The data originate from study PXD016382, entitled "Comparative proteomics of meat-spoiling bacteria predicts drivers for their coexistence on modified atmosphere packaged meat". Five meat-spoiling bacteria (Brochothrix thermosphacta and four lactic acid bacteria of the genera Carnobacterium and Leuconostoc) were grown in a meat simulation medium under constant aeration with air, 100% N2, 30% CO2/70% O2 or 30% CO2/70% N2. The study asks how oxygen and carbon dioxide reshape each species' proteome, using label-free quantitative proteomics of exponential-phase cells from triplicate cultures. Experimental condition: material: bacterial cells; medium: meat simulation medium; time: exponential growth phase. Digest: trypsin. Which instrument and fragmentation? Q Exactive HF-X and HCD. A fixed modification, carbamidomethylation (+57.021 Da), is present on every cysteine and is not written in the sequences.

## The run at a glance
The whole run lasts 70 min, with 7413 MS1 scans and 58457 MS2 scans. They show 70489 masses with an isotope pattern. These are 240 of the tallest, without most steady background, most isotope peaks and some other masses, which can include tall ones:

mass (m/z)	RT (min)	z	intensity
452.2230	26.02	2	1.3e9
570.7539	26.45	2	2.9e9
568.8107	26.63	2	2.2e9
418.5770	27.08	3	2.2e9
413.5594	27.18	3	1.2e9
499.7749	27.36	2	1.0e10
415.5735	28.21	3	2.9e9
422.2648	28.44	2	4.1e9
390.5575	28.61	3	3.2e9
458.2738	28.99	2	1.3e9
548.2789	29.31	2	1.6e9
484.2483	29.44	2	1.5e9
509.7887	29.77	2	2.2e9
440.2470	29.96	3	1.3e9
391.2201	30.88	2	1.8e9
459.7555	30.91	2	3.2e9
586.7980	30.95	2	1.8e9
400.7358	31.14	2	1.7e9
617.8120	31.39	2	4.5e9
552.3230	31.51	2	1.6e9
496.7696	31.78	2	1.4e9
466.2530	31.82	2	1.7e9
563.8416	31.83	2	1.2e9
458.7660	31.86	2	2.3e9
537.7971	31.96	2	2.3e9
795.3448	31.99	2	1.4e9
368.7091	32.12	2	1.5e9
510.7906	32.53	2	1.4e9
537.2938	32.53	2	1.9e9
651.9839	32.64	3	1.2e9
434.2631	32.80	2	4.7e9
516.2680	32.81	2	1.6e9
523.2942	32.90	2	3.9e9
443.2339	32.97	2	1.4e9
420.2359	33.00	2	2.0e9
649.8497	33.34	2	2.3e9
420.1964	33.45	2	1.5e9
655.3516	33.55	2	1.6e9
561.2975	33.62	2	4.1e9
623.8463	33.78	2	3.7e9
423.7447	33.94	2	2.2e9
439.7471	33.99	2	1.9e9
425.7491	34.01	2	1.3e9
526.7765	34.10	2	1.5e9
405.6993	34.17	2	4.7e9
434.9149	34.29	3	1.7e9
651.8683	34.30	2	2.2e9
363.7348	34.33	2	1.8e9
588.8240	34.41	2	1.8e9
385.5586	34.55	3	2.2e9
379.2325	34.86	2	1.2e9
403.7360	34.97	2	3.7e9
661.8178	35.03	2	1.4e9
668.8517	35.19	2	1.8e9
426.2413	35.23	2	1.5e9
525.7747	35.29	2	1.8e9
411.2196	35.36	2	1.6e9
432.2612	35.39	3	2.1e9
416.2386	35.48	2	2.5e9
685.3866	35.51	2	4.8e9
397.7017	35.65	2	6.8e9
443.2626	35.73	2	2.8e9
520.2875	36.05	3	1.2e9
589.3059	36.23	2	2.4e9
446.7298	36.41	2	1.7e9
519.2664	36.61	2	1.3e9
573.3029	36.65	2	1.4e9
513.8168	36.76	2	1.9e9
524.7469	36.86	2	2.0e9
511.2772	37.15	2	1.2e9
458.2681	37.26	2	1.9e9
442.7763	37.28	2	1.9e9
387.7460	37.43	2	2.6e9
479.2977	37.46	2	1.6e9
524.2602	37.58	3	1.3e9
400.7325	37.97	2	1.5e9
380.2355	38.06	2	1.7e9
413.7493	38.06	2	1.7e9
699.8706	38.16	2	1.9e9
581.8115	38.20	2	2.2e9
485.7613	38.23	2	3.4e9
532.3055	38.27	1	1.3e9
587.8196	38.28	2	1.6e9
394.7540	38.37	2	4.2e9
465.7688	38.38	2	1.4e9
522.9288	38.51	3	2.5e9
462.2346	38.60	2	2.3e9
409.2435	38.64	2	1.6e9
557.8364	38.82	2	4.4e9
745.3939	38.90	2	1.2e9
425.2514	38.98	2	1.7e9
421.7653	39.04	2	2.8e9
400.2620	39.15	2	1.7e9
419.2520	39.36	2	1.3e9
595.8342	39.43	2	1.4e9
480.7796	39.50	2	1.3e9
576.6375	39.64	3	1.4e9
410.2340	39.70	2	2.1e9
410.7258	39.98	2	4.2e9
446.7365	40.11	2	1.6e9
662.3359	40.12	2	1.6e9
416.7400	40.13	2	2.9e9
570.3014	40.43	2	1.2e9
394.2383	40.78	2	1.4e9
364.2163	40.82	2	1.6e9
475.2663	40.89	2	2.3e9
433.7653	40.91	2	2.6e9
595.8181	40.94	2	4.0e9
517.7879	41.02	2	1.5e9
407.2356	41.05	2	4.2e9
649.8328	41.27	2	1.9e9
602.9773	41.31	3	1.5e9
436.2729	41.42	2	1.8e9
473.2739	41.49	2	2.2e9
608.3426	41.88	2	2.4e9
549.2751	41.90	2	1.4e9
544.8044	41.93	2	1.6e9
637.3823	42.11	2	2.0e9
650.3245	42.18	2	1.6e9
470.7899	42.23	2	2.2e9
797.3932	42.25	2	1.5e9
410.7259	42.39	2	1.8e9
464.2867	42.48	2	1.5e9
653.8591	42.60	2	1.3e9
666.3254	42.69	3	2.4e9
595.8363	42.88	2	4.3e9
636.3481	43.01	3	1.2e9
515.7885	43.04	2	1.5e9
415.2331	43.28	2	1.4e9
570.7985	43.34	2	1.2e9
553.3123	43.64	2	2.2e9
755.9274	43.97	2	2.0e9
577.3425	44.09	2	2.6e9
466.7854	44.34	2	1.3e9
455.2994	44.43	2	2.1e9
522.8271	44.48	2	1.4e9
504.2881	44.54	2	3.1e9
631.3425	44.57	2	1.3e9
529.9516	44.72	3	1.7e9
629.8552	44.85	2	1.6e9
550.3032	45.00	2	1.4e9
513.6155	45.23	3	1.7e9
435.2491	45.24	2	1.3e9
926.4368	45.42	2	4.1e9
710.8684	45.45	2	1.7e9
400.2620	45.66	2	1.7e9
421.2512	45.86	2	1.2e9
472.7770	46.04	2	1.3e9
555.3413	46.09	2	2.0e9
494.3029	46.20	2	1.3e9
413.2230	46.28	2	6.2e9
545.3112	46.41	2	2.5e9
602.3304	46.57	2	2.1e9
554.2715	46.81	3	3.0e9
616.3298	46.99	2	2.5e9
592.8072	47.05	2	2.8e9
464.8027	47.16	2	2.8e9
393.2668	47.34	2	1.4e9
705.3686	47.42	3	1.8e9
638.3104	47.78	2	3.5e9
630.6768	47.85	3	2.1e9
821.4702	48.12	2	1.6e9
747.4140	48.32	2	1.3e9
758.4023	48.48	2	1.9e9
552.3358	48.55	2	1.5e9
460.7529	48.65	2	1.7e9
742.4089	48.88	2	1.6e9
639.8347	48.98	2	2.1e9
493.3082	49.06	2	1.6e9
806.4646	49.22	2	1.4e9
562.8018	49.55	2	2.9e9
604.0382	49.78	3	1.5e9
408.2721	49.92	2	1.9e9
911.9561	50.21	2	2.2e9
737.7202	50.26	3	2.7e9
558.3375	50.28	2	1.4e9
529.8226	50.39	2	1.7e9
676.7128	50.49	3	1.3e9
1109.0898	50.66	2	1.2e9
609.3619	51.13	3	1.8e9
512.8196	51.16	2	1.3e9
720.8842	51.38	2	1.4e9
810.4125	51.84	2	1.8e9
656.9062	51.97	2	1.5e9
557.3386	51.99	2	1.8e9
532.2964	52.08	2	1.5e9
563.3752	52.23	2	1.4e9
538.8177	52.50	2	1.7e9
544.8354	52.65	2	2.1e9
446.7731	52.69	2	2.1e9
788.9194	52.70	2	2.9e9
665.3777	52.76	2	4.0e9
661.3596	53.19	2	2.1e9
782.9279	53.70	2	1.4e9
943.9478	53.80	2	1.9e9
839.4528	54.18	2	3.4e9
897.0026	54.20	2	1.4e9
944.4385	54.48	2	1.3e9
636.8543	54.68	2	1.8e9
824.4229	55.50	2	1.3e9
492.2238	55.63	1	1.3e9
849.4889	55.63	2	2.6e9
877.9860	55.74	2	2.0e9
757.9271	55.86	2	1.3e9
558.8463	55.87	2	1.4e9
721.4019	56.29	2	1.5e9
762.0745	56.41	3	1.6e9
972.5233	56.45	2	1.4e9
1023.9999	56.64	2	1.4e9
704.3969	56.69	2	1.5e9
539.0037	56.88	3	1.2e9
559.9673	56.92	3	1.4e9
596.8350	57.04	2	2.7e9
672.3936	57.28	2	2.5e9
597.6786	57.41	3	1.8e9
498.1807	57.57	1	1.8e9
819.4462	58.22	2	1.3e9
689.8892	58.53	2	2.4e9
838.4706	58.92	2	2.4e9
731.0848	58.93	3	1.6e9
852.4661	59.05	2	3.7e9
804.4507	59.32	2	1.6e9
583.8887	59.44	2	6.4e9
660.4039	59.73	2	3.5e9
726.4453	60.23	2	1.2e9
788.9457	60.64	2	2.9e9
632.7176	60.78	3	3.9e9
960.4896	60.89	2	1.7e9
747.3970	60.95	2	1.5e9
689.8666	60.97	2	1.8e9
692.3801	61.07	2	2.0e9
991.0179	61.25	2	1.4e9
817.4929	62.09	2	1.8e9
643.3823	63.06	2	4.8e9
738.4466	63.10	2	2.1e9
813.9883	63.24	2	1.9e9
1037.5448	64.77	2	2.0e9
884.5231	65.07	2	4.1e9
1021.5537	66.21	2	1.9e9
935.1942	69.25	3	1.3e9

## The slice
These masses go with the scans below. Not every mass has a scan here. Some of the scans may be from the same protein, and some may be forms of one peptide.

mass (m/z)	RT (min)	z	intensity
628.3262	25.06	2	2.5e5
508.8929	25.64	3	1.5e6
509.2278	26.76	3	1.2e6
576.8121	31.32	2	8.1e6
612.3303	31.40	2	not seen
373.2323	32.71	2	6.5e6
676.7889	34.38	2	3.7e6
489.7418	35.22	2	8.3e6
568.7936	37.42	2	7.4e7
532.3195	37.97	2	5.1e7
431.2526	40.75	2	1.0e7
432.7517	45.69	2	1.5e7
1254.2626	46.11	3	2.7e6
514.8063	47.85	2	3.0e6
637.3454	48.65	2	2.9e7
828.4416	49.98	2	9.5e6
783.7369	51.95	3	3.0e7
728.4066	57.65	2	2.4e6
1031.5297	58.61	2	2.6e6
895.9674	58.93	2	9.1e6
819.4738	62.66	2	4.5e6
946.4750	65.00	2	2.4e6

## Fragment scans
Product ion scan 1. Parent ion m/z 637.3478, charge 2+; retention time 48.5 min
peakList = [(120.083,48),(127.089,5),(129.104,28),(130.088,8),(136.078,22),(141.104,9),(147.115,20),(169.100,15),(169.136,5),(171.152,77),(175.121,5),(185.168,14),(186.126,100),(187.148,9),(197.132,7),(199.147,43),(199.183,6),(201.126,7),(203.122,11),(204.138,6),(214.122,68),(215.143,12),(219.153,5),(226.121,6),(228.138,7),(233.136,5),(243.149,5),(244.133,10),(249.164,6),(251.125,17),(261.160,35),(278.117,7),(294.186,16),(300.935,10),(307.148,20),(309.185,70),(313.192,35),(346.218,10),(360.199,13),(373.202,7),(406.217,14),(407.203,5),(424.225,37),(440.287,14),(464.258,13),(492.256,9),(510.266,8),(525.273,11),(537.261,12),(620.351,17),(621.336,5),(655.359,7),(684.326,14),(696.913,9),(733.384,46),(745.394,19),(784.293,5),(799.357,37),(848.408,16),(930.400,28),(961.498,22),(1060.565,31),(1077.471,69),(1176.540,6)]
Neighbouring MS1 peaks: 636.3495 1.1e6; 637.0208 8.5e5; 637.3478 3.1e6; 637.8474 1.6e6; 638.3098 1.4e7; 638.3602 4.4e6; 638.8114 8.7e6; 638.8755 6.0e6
Proposed sequence: NVVIDPVMVCK, very strong, 99%
Assignments: 129.10 -> y(1)-H2O, 130.09 -> y(1)-NH3, 147.12 -> y(1), 186.13 -> a(2), 214.12 -> b(2), 307.15 -> y(2), 313.19 -> b(3), 406.22 -> y(3), 537.26 -> y(4), 620.35 -> b(6)-H2O, 621.34 -> b(6)-NH3, 733.38 -> y(6), 848.41 -> y(7), 961.50 -> y(8), 1060.57 -> y(9)
Probable second peptide in the scan: VVFMDSSTDFK/2 at m/z 638.31, with 199.15 -> b(2), 294.19 -> y(2), 346.22 -> b(3), 510.27 -> y(4), 684.33 -> y(6), 799.36 -> y(7), 930.40 -> y(8), 1077.47 -> y(9), 1176.54 -> y(10)

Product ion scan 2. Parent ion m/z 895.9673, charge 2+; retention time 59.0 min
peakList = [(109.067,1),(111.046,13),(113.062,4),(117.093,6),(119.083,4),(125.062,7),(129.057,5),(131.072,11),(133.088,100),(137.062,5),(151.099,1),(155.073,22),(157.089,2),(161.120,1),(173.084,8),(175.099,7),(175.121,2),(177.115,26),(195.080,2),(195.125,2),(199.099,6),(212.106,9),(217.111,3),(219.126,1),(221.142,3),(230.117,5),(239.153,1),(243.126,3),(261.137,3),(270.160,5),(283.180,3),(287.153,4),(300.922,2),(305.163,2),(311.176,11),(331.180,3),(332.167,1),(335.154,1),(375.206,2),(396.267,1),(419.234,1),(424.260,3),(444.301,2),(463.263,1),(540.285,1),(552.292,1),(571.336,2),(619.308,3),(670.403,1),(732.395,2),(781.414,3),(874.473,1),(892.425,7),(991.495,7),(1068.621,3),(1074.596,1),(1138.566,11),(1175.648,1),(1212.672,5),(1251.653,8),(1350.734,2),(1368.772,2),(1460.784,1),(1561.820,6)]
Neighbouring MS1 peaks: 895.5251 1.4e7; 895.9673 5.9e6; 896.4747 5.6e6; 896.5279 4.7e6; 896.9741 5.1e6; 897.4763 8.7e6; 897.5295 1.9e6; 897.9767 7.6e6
Proposed sequence: TQPNVLFVCLGNICR, very strong, 99%
Assignments: 175.12 -> y(1), 212.11 -> b(2)-H2O, 230.12 -> b(2), 335.15 -> y(2), 540.29 -> b(5), 619.31 -> y(5), 732.40 -> y(6), 781.41 -> y(13)^2, 892.43 -> y(7), 991.50 -> y(8), 1138.57 -> y(9), 1251.65 -> y(10), 1561.82 -> y(13)

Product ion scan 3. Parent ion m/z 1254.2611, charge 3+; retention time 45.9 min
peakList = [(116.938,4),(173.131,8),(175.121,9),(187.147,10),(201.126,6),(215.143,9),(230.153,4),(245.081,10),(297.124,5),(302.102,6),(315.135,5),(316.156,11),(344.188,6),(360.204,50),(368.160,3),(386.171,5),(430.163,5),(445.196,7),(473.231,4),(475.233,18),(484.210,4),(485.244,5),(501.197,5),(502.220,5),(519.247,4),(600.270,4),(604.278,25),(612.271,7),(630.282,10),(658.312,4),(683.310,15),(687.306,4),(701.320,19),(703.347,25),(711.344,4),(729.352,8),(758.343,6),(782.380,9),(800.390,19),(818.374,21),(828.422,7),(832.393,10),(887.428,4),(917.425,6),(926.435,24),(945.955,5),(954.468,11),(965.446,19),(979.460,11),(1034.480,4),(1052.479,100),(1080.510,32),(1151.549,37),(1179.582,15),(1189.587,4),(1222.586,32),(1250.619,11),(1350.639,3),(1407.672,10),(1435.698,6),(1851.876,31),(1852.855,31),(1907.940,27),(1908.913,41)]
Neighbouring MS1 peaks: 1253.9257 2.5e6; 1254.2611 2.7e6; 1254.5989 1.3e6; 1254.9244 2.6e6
Proposed sequence: no peptide assigned

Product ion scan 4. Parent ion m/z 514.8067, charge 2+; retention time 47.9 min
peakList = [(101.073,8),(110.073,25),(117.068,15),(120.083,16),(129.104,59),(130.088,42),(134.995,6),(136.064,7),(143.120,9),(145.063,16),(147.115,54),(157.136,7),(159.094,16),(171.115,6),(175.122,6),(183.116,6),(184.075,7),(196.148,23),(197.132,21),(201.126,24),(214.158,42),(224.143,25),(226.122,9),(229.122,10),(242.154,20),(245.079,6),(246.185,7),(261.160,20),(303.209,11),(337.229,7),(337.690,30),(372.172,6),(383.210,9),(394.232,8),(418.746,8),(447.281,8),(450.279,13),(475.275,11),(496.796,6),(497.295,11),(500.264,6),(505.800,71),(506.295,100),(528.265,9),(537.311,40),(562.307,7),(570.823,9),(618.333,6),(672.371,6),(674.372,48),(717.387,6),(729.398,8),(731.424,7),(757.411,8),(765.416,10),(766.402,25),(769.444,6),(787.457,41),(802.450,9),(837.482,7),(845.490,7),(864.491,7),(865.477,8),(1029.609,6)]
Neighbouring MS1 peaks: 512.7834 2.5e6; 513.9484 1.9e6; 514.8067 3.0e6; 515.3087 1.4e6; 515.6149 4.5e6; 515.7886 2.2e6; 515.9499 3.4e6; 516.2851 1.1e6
Proposed sequence: QLIHSFGVK, very strong, 99%
Assignments: 101.07 -> a(1), 110.07 -> imm(H), 120.08 -> imm(F), 129.10 -> y(1)-H2O, 130.09 -> y(1)-NH3, 147.12 -> y(1), 214.16 -> a(2), 224.14 -> b(2)-H2O, 242.15 -> b(2), 246.19 -> y(2), 303.21 -> y(3), 337.23 -> b(3)-H2O, 337.69 -> y(6)^2, 372.17 -> int. HSF, 383.21 -> b(7)-H2O^2, 394.23 -> y(7)^2, 450.28 -> y(4), 475.28 -> b(4)-NH3, 505.80 -> p-H2O^2, 506.30 -> p-NH3^2, 537.31 -> y(5), 562.31 -> b(5)-NH3, 674.37 -> y(6), 765.42 -> b(7)-H2O, 766.40 -> b(7)-NH3, 769.44 -> y(7)-H2O, 787.46 -> y(7), 864.49 -> b(8)-H2O, 865.48 -> b(8)-NH3

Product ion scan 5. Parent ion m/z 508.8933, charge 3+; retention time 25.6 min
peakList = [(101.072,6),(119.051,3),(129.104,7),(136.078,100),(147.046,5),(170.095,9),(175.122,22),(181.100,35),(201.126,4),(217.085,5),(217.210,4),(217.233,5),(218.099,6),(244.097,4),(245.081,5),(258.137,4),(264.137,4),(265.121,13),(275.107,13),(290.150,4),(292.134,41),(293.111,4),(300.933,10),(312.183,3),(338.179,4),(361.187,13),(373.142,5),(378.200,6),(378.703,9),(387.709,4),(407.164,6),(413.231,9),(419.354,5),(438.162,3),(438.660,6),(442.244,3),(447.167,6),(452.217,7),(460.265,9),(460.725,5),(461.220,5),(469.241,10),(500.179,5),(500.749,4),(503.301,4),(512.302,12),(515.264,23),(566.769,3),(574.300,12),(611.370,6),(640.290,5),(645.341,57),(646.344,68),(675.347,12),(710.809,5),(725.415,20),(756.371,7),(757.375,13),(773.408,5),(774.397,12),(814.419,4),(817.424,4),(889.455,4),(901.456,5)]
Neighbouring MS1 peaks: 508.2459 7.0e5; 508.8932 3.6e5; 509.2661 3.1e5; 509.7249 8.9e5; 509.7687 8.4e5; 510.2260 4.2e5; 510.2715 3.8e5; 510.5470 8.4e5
Proposed sequence: NMM(+15.99)NEDVGDEAKR, strong, 90%
Assignments: 175.12 -> y(1), 218.10 -> a(2), 338.18 -> y(6)^2, 378.70 -> y(7)-H2O^2, 387.71 -> y(7)^2, 500.75 -> y(9)-H2O^2, 503.30 -> y(4), 566.77 -> y(10)^2, 640.29 -> y(11)^2, 675.35 -> y(6), 757.38 -> y(7)-NH3, 774.40 -> y(7), 889.46 -> y(8)

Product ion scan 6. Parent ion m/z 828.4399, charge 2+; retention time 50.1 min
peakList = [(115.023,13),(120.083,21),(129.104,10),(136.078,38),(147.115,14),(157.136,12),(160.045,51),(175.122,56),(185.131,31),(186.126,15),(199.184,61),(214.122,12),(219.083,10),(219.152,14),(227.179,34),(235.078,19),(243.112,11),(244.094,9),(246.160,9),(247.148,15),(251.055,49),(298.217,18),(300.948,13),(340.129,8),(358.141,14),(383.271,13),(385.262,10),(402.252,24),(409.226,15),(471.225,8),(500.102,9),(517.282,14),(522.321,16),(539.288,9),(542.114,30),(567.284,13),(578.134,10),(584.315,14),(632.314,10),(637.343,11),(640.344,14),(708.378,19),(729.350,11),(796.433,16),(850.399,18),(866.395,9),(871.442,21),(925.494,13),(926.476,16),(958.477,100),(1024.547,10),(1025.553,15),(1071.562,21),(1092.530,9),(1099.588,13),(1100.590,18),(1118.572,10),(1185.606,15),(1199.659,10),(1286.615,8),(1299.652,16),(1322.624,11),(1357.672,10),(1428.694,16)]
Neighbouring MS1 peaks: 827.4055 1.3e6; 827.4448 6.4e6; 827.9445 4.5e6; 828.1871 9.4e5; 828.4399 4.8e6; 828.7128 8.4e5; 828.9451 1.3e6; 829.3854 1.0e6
Proposed sequence: LIENNISYADIYAR at M+1, very strong, 99%
Assignments: 136.08 -> imm(Y), 175.12 -> y(1), 199.18 -> a(2), 227.18 -> b(2), 246.16 -> y(2), 340.13 -> int. ENN-H2O, 358.14 -> int. ENN, 409.23 -> y(3), 471.23 -> y(8)-NH3^2, 567.28 -> b(5)-NH3, 584.32 -> b(5), 637.34 -> y(5), 708.38 -> y(6), 871.44 -> y(7), 958.48 -> y(8), 1071.56 -> y(9), 1185.61 -> y(10), 1299.65 -> y(11), 1428.69 -> y(12)

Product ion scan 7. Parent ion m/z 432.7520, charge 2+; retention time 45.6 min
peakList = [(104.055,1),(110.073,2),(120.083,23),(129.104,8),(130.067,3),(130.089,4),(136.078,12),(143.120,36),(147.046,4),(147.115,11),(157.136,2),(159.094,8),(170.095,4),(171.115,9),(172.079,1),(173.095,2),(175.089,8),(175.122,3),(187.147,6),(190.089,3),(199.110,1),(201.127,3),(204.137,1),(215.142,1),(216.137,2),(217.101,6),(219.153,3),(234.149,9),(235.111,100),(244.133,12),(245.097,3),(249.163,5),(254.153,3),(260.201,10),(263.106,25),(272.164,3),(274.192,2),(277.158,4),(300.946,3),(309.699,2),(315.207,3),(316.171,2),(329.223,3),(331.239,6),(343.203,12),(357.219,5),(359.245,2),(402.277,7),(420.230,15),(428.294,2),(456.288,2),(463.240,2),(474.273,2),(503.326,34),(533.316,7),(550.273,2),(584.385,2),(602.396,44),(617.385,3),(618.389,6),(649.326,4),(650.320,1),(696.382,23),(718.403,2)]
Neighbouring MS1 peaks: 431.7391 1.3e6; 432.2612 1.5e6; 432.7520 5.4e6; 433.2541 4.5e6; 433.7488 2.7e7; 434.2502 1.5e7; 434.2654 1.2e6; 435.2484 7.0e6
Proposed sequence: DFVTAAIK, very strong, 99%
Assignments: 120.08 -> imm(F), 129.10 -> y(1)-H2O, 130.09 -> y(1)-NH3, 147.12 -> y(1), 173.10 -> int. TA, 201.13 -> int. VT, 235.11 -> a(2), 244.13 -> int. TAA, 245.10 -> b(2)-H2O, 254.15 -> int. VTA-H2O, 260.20 -> y(2), 263.11 -> b(2), 272.16 -> int. VTA, 331.24 -> y(3), 343.20 -> int. VTAA, 357.22 -> int. TAAI, 402.28 -> y(4), 503.33 -> y(5), 584.39 -> y(6)-H2O, 602.40 -> y(6)

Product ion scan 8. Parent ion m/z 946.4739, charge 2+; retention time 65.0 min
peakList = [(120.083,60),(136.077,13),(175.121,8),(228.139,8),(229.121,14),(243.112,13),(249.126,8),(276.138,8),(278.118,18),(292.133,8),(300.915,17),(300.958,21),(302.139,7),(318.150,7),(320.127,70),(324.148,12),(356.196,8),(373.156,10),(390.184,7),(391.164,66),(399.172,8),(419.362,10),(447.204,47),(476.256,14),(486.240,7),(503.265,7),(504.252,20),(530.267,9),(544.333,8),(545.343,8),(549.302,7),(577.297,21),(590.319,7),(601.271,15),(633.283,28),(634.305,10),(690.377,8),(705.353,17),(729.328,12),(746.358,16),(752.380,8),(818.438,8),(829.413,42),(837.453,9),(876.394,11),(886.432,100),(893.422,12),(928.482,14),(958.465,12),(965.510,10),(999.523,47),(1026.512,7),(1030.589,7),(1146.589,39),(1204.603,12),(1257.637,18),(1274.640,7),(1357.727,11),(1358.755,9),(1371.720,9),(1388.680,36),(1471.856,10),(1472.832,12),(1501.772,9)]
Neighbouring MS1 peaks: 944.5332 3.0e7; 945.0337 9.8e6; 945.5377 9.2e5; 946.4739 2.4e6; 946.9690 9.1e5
Proposed sequence: DGFALNQFIGPVWHGAY, very strong, 99%
Assignments: 120.08 -> imm(F), 136.08 -> imm(Y), 243.11 -> int. NQ, 276.14 -> int. QF, 292.13 -> a(3), 320.13 -> b(3), 324.15 -> int. WH, 356.20 -> int. LNQ, 373.16 -> b(4)-H2O, 390.18 -> int. NQF, 391.16 -> b(4), 447.20 -> y(4), 476.26 -> a(5), 486.24 -> b(5)-H2O, 503.27 -> int. LNQF, 504.25 -> b(5), 577.30 -> int. PVWHG, 601.27 -> b(6)-NH3, 633.28 -> y(5), 729.33 -> b(7)-NH3, 746.36 -> b(7), 829.41 -> y(7), 876.39 -> b(8)-NH3, 886.43 -> y(8), 893.42 -> b(8), 999.52 -> y(9), 1146.59 -> y(10), 1257.64 -> y(11)-NH3, 1274.64 -> y(11), 1388.68 -> y(12), 1501.77 -> y(13)

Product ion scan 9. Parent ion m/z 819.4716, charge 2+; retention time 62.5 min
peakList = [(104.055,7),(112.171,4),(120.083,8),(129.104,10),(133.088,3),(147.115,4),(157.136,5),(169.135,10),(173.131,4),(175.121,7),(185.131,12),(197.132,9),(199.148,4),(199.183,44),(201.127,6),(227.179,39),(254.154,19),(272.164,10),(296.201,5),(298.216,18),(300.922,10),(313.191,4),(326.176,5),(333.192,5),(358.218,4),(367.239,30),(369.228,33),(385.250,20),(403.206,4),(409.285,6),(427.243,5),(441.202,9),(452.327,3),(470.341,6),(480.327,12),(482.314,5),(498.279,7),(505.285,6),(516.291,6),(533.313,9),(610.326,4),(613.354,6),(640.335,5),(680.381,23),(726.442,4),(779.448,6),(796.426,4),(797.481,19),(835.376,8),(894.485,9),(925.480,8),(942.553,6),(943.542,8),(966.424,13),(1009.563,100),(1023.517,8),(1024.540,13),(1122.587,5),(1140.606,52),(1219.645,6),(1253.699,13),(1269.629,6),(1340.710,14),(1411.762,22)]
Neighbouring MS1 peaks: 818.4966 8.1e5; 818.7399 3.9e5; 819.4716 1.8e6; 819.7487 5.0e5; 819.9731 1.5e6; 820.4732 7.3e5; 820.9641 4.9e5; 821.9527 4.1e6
Proposed sequence: LIASIMPDALMLPPR, very strong, 99%
Assignments: 104.06 -> imm(M), 157.14 -> int. IA-CO, 173.13 -> int. SI-CO, 175.12 -> y(1), 185.13 -> int. IA, 199.18 -> a(2), 201.13 -> int. SI, 227.18 -> b(2), 254.15 -> int. IAS-H2O, 272.16 -> int. IAS, 298.22 -> b(3), 358.22 -> int. LML, 367.24 -> b(4)-H2O, 369.23 -> y(3), 385.25 -> b(4), 403.21 -> int. ASIM, 480.33 -> b(5)-H2O, 482.31 -> y(4), 505.29 -> y(9)^2, 613.35 -> y(5), 726.44 -> y(6), 797.48 -> y(7), 894.49 -> b(9)-H2O, 1009.56 -> y(9), 1122.59 -> y(10)-H2O, 1140.61 -> y(10), 1253.70 -> y(11), 1411.76 -> y(13)

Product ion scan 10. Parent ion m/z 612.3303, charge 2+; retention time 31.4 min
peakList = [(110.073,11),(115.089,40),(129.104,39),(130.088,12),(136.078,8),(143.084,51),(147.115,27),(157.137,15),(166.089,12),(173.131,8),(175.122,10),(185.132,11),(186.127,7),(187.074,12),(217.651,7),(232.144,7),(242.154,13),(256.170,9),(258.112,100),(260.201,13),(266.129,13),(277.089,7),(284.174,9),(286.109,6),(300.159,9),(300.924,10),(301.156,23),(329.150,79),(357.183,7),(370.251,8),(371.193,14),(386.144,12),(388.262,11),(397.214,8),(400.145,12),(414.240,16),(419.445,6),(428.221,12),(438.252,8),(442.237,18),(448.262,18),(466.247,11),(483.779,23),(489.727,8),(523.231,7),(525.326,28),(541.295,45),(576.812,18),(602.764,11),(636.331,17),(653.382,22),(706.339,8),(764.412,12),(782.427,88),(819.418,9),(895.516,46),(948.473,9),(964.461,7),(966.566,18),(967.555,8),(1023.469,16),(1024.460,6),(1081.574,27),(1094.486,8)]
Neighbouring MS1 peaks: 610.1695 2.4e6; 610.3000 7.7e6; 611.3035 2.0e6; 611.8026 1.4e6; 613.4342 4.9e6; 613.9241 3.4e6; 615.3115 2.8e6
Proposed sequence: AADAIEQHQLK, very strong, 99%
Assignments: 110.07 -> imm(H), 115.09 -> a(2), 129.10 -> y(1)-H2O, 130.09 -> y(1)-NH3, 143.08 -> b(2), 147.12 -> y(1), 157.14 -> int. AI-CO, 185.13 -> int. AI, 187.07 -> int. AD, 242.15 -> int. QL, 258.11 -> b(3), 260.20 -> y(2), 266.13 -> int. QH, 300.16 -> int. DAI, 301.16 -> a(4), 329.15 -> b(4), 370.25 -> y(3)-H2O, 388.26 -> y(3), 414.24 -> a(5), 442.24 -> b(5), 448.26 -> y(7)^2, 483.78 -> y(8)^2, 523.23 -> int. EQHQ, 525.33 -> y(4), 541.30 -> y(9)^2, 576.81 -> y(10)^2, 653.38 -> y(5), 764.41 -> y(6)-H2O, 782.43 -> y(6), 895.52 -> y(7), 964.46 -> b(9), 1081.57 -> y(9)

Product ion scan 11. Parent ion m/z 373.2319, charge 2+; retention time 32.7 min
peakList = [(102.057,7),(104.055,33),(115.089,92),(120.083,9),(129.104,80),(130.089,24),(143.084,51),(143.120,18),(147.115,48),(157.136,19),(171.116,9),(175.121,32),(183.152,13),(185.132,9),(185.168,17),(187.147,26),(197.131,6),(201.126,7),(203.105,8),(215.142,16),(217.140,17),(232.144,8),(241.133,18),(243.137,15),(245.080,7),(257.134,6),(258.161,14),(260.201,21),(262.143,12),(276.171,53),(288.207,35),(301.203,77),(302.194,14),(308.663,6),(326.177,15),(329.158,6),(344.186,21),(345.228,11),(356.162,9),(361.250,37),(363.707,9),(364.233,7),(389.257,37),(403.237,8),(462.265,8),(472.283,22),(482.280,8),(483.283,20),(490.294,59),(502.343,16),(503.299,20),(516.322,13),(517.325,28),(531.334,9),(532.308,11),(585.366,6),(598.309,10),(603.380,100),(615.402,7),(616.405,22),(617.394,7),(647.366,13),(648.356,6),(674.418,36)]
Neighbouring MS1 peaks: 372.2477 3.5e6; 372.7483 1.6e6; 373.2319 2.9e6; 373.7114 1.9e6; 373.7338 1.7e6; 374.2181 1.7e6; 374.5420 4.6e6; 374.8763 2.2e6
Proposed sequence: AAIETLK, very strong, 99%
Assignments: 102.06 -> imm(E), 115.09 -> a(2), 129.10 -> y(1)-H2O, 130.09 -> y(1)-NH3, 143.08 -> b(2), 147.12 -> y(1), 260.20 -> y(2), 302.19 -> y(5)^2, 326.18 -> int. IET-H2O, 344.19 -> int. IET, 361.25 -> y(3), 472.28 -> y(4)-H2O, 490.29 -> y(4), 585.37 -> y(5)-H2O, 603.38 -> y(5), 674.42 -> y(6)

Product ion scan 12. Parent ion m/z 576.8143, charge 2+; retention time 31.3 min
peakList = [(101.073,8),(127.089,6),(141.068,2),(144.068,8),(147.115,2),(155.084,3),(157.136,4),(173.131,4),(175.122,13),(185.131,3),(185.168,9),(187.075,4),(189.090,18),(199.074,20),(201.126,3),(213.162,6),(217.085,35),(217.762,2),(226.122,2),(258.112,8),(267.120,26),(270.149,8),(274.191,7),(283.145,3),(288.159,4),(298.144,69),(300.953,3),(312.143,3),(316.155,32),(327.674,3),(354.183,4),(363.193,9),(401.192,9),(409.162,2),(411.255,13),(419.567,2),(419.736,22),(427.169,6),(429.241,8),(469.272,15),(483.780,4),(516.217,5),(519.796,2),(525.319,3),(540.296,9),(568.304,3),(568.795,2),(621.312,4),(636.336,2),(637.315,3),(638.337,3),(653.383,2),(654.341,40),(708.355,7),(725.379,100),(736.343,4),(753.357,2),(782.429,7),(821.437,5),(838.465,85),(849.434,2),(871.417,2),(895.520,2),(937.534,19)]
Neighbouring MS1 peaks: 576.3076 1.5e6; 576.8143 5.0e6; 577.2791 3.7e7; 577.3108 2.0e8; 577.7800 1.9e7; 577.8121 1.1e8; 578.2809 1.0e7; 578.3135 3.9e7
Relative to scan 10, this peptide measures about 71.03 Da lighter. Shared peaks include that scan's y(1), y(4), y(5), y(6), y(7) and y(8)^2. Shifted by that mass: that scan's b(3) to 187.08 (b(2) here), b(4) to 258.11 (b(3) here).
Proposed sequence: ADAIEQHQLK, weak, 60%
Assignments: 101.07 -> imm(Q), 147.12 -> y(1), 187.08 -> b(2), 258.11 -> b(3), 483.78 -> y(8)^2, 525.32 -> y(4), 568.30 -> p-NH3^2, 653.38 -> y(5), 782.43 -> y(6), 895.52 -> y(7)

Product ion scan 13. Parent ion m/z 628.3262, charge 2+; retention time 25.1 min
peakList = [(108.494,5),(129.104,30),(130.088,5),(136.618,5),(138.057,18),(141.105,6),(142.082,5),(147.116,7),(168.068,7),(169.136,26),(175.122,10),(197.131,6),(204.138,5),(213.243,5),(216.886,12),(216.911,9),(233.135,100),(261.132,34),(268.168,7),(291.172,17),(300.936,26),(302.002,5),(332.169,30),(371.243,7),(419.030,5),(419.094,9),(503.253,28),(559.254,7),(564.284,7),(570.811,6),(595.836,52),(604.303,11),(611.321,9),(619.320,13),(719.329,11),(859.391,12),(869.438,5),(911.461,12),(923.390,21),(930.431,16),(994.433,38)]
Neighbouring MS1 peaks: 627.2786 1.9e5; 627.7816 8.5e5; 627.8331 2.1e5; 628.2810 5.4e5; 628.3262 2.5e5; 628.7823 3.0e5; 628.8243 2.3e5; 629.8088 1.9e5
Proposed sequence: no peptide assigned

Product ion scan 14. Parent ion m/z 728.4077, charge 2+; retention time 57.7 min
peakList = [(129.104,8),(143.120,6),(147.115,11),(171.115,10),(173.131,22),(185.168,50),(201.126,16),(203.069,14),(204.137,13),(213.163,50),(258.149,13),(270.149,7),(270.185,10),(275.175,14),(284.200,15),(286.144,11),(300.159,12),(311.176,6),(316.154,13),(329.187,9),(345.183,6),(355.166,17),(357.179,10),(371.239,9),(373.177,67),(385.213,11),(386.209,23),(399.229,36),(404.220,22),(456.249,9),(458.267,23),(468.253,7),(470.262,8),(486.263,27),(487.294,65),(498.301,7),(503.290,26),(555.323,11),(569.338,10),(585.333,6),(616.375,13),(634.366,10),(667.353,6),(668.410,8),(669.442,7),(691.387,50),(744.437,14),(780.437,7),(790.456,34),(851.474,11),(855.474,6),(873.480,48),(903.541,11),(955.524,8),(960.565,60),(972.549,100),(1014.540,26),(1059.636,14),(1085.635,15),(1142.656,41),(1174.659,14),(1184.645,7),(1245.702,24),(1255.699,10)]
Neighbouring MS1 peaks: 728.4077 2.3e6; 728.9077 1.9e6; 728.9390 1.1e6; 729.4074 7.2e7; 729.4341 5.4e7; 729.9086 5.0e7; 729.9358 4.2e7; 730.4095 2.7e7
Proposed sequence: SIAGIYAIEYISR, strong, 90%
Assignments: 173.13 -> a(2), 201.13 -> b(2), 311.18 -> b(4)-H2O, 329.19 -> b(4), 667.35 -> y(5), 780.44 -> y(6), 851.47 -> y(7), 1014.54 -> y(8), 1184.65 -> y(10)

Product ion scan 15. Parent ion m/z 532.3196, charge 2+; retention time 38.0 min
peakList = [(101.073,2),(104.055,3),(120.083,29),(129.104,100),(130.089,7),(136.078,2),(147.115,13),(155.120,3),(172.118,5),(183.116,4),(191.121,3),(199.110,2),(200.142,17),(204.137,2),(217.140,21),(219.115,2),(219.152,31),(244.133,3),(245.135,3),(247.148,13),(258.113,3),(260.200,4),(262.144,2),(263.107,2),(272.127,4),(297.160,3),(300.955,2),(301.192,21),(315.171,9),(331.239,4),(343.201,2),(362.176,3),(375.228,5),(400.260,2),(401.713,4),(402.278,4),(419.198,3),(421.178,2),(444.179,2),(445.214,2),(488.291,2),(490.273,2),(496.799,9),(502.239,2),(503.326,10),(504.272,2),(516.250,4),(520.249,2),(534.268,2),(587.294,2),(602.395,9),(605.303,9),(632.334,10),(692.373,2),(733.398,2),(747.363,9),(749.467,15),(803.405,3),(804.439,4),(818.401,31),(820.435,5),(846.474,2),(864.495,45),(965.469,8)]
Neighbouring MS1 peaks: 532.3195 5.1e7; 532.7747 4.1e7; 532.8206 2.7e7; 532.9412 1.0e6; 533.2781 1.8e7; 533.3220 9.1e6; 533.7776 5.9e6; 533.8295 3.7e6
Compared with scan 7, this peptide measures about 199.14 Da heavier. Recurring here: scan 7's y(1), y(2), y(3), y(4), y(5) and y(6).
Proposed sequence: AKDFVTAAIK, very strong, 99%
Assignments: 120.08 -> imm(F), 129.10 -> y(1)-H2O, 130.09 -> y(1)-NH3, 147.12 -> y(1), 183.12 -> b(2)-NH3, 200.14 -> b(2), 244.13 -> int. TAA, 260.20 -> y(2), 297.16 -> b(3)-H2O, 315.17 -> b(3), 331.24 -> y(3), 343.20 -> int. VTAA, 362.18 -> int. DFV, 402.28 -> y(4), 445.21 -> b(4)-NH3, 488.29 -> y(9)-NH3^2, 490.27 -> int. KDFV, 496.80 -> y(9)^2, 503.33 -> y(5), 602.40 -> y(6), 733.40 -> b(7), 749.47 -> y(7), 804.44 -> b(8), 864.50 -> y(8)
Probable second peptide in the scan: VFADGAELDK/2 at m/z 532.77, with 247.15 -> b(2), 262.14 -> y(2), 375.23 -> y(3), 504.27 -> y(4), 632.33 -> y(6), 747.36 -> y(7), 803.41 -> b(8), 818.40 -> y(8), 965.47 -> y(9)

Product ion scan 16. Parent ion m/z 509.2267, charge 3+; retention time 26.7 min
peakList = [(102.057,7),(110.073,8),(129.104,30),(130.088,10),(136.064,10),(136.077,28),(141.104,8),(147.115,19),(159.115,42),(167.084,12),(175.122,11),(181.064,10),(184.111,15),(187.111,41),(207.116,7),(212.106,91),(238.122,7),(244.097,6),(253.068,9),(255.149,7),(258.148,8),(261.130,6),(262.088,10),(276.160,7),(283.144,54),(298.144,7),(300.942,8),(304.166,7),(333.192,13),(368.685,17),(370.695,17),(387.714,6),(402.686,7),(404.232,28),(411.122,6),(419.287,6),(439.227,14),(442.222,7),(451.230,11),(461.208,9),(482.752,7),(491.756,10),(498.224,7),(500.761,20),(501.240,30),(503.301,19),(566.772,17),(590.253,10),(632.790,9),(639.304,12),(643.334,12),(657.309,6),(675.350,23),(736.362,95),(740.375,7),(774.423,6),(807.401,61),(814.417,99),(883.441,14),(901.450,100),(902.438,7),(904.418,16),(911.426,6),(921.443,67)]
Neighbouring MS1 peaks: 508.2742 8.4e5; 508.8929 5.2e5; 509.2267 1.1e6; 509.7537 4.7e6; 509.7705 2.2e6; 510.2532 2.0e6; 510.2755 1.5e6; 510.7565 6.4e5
Proposed sequence: NM(+15.99)MNEDVGDEAKR at M+1, weak, 50%; alternatively NMM(+15.99)NEDVGDEAKR at M+1, very weak, 20%
Assignments (top candidate): 102.06 -> imm(E), 175.12 -> y(1), 262.09 -> b(2), 387.71 -> y(7)^2, 501.24 -> y(9)-NH3^2, 503.30 -> y(4), 566.77 -> y(10)^2, 675.35 -> y(6), 774.42 -> y(7)

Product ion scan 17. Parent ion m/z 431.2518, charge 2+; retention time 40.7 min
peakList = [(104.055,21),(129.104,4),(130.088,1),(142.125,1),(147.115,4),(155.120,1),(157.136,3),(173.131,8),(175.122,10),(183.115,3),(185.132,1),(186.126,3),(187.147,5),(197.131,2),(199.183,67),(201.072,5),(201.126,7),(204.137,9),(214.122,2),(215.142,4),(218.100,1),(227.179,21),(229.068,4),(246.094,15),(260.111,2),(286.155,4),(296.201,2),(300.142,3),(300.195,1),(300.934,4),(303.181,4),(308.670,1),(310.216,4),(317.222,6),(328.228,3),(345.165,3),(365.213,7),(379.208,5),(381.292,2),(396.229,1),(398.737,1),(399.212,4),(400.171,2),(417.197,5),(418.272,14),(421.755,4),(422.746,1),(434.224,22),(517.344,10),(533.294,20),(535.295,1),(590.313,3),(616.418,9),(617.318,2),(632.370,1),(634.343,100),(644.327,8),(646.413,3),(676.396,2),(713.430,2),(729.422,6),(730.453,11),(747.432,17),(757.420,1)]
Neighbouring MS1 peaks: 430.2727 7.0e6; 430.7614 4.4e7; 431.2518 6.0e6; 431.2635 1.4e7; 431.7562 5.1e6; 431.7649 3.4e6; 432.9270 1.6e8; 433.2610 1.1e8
Proposed sequence: MNVVTLGK, very strong, 99%
Assignments: 104.06 -> imm(M), 129.10 -> y(1)-H2O, 130.09 -> y(1)-NH3, 147.12 -> y(1), 186.13 -> y(2)-H2O, 201.13 -> y(4)-NH3^2, 204.14 -> y(2), 218.10 -> a(2), 229.07 -> b(2)-NH3, 246.09 -> b(2), 300.20 -> y(3)-NH3, 317.22 -> y(3), 345.17 -> b(3), 418.27 -> y(4), 422.75 -> p-NH3^2, 517.34 -> y(5), 616.42 -> y(6), 713.43 -> y(7)-NH3, 730.45 -> y(7)

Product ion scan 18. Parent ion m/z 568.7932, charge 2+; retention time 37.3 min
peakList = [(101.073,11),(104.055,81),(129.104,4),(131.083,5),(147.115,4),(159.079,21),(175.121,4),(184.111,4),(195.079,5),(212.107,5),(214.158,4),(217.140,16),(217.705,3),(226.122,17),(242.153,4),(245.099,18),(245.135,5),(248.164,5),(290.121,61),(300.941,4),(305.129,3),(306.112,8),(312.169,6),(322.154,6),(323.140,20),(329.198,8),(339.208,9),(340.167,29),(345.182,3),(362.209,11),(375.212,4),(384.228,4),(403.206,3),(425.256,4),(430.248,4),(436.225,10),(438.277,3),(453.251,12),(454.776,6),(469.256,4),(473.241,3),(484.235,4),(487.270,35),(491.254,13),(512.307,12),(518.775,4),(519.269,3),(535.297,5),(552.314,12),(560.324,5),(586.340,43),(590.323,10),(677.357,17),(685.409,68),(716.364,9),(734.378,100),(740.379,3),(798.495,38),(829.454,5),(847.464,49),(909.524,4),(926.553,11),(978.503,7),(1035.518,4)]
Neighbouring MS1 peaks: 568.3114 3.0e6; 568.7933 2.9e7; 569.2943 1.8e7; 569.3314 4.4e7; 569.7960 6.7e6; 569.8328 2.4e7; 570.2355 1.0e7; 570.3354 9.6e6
Proposed sequence: TGMLGSVENTK, very strong, 99%
Assignments: 104.06 -> imm(M), 129.10 -> y(1)-H2O, 131.08 -> a(2), 147.12 -> y(1), 159.08 -> b(2), 217.14 -> int. ML-CO, 245.14 -> int. ML, 248.16 -> y(2), 290.12 -> b(3), 345.18 -> y(3)-NH3, 362.21 -> y(3), 375.21 -> a(4), 403.21 -> b(4), 473.24 -> y(4)-H2O, 491.25 -> y(4), 590.32 -> y(5), 677.36 -> y(6), 716.36 -> y(7)-H2O, 734.38 -> y(7), 829.45 -> y(8)-H2O, 847.46 -> y(8), 978.50 -> y(9)
Probable second peptide in the scan: NPQIVVGTPGR/2 at m/z 569.33, with 175.12 -> y(1), 212.11 -> b(2), 329.20 -> y(3), 340.17 -> b(3), 430.25 -> y(4), 453.25 -> b(4), 487.27 -> y(5), 586.34 -> y(6), 685.41 -> y(7), 798.50 -> y(8), 926.55 -> y(9)

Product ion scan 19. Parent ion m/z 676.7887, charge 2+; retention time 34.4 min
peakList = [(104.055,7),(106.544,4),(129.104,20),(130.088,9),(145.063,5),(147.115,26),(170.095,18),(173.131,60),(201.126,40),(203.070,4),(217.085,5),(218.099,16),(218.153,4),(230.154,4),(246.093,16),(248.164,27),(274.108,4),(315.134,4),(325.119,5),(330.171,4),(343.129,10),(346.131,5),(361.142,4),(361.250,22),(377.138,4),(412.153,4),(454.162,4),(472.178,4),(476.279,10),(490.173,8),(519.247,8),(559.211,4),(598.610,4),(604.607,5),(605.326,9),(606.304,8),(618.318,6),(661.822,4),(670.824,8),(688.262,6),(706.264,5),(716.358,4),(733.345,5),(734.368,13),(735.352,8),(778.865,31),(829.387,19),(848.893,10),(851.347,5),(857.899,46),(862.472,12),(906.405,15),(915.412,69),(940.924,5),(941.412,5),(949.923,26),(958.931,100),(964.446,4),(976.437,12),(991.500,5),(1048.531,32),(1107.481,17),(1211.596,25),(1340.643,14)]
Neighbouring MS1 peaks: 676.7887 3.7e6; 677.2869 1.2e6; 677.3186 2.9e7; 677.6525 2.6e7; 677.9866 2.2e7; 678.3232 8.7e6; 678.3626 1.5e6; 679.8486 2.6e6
Proposed sequence: NMMNEDVGDEAK, very strong, 99%
Assignments: 104.06 -> imm(M), 129.10 -> y(1)-H2O, 130.09 -> y(1)-NH3, 147.12 -> y(1), 201.13 -> y(2)-NH3, 218.10 -> a(2), 218.15 -> y(2), 246.09 -> b(2), 330.17 -> y(3)-NH3, 377.14 -> b(3), 519.25 -> y(5), 618.32 -> y(6), 733.35 -> y(7), 976.44 -> y(9), 1107.48 -> y(10)

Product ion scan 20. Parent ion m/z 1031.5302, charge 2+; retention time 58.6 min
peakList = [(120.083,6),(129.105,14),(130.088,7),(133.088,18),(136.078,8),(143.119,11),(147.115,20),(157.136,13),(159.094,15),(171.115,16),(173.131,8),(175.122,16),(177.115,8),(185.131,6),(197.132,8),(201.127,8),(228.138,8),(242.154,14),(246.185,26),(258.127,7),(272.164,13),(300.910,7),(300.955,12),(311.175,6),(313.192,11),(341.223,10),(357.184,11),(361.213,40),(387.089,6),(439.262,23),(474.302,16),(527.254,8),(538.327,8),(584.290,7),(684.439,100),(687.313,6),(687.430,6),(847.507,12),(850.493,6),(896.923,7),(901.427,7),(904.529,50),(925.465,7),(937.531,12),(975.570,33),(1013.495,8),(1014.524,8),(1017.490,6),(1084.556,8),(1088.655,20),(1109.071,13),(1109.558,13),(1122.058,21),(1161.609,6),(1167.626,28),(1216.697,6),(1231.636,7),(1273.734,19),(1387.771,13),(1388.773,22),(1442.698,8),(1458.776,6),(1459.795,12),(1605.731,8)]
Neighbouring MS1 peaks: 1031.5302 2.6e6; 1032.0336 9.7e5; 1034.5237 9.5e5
Proposed sequence: LCADAGVNVFVAGSYIYNK at M+1, weak, 60%
Assignments: 120.08 -> imm(F), 130.09 -> y(1)-NH3, 136.08 -> imm(Y), 147.12 -> y(1), 687.31 -> b(7), 1014.52 -> y(9), 1161.61 -> y(10)

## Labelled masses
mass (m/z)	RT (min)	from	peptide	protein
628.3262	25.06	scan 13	not assigned	-
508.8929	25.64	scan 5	NMM(+15.99)NEDVGDEAKR	Alpha/beta hydrolase (A0A1D2LXF3)
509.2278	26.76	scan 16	NM(+15.99)MNEDVGDEAKR at M+1 (uncertain)	Alpha/beta hydrolase (A0A1D2LXF3), if the peptide is right
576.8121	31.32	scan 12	ADAIEQHQLK (uncertain)	thiD, if the peptide is right
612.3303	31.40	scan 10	AADAIEQHQLK	thiD
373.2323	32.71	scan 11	AAIETLK	rpe
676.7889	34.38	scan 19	NMMNEDVGDEAK	Alpha/beta hydrolase (A0A1D2LXF3)
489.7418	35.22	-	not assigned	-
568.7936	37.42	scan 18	TGMLGSVENTK	thiD
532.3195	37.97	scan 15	AKDFVTAAIK	thiD
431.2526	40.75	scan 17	MNVVTLGK	Alpha/beta hydrolase (A0A1D2LXF3)
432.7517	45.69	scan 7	DFVTAAIK	thiD
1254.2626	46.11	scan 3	not assigned	-
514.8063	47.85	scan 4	QLIHSFGVK	rpe
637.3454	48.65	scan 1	NVVIDPVMVCK	thiD
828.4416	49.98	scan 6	LIENNISYADIYAR at M+1	protein-tyrosine-phosphatase (A0A291BZ00)
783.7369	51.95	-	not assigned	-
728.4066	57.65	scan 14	SIAGIYAIEYISR	Alpha/beta hydrolase (A0A1D2LXF3)
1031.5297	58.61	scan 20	LCADAGVNVFVAGSYIYNK at M+1 (uncertain)	rpe, if the peptide is right
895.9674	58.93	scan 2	TQPNVLFVCLGNICR	protein-tyrosine-phosphatase (A0A291BZ00)
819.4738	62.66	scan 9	LIASIMPDALMLPPR	Alpha/beta hydrolase (A0A1D2LXF3)
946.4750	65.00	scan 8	DGFALNQFIGPVWHGAY	thiD

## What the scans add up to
- Scans 1, 7, 8, 10, 15 and 18: 6 peptides of pyridoxal kinase (thiD, A0A1D2L2T2). These scans cover residues 80-90, 92-113 and 239-265 of its 270 residues. Scan 12 may belong here too.
- Scans 2 and 6: 2 peptides of protein-tyrosine-phosphatase (CNY62_08560, A0A291BZ00). These scans cover residues 8-22 and 65-78 of its 161 residues.
- Scans 4 and 11: 2 peptides of Ribulose-phosphate 3-epimerase (rpe, A0A1D2LDR8). These scans cover residues 101-109 and 207-213 of its 217 residues. Scan 20 may belong here too.
- Scans 5, 9, 14, 17 and 19: 5 peptides of Alpha/beta hydrolase (CNY62_08615, A0A1D2LXF3). These scans cover residues 60-67, 147-159, 198-212 and 228-240 of its 322 residues. Scan 16 may belong here too.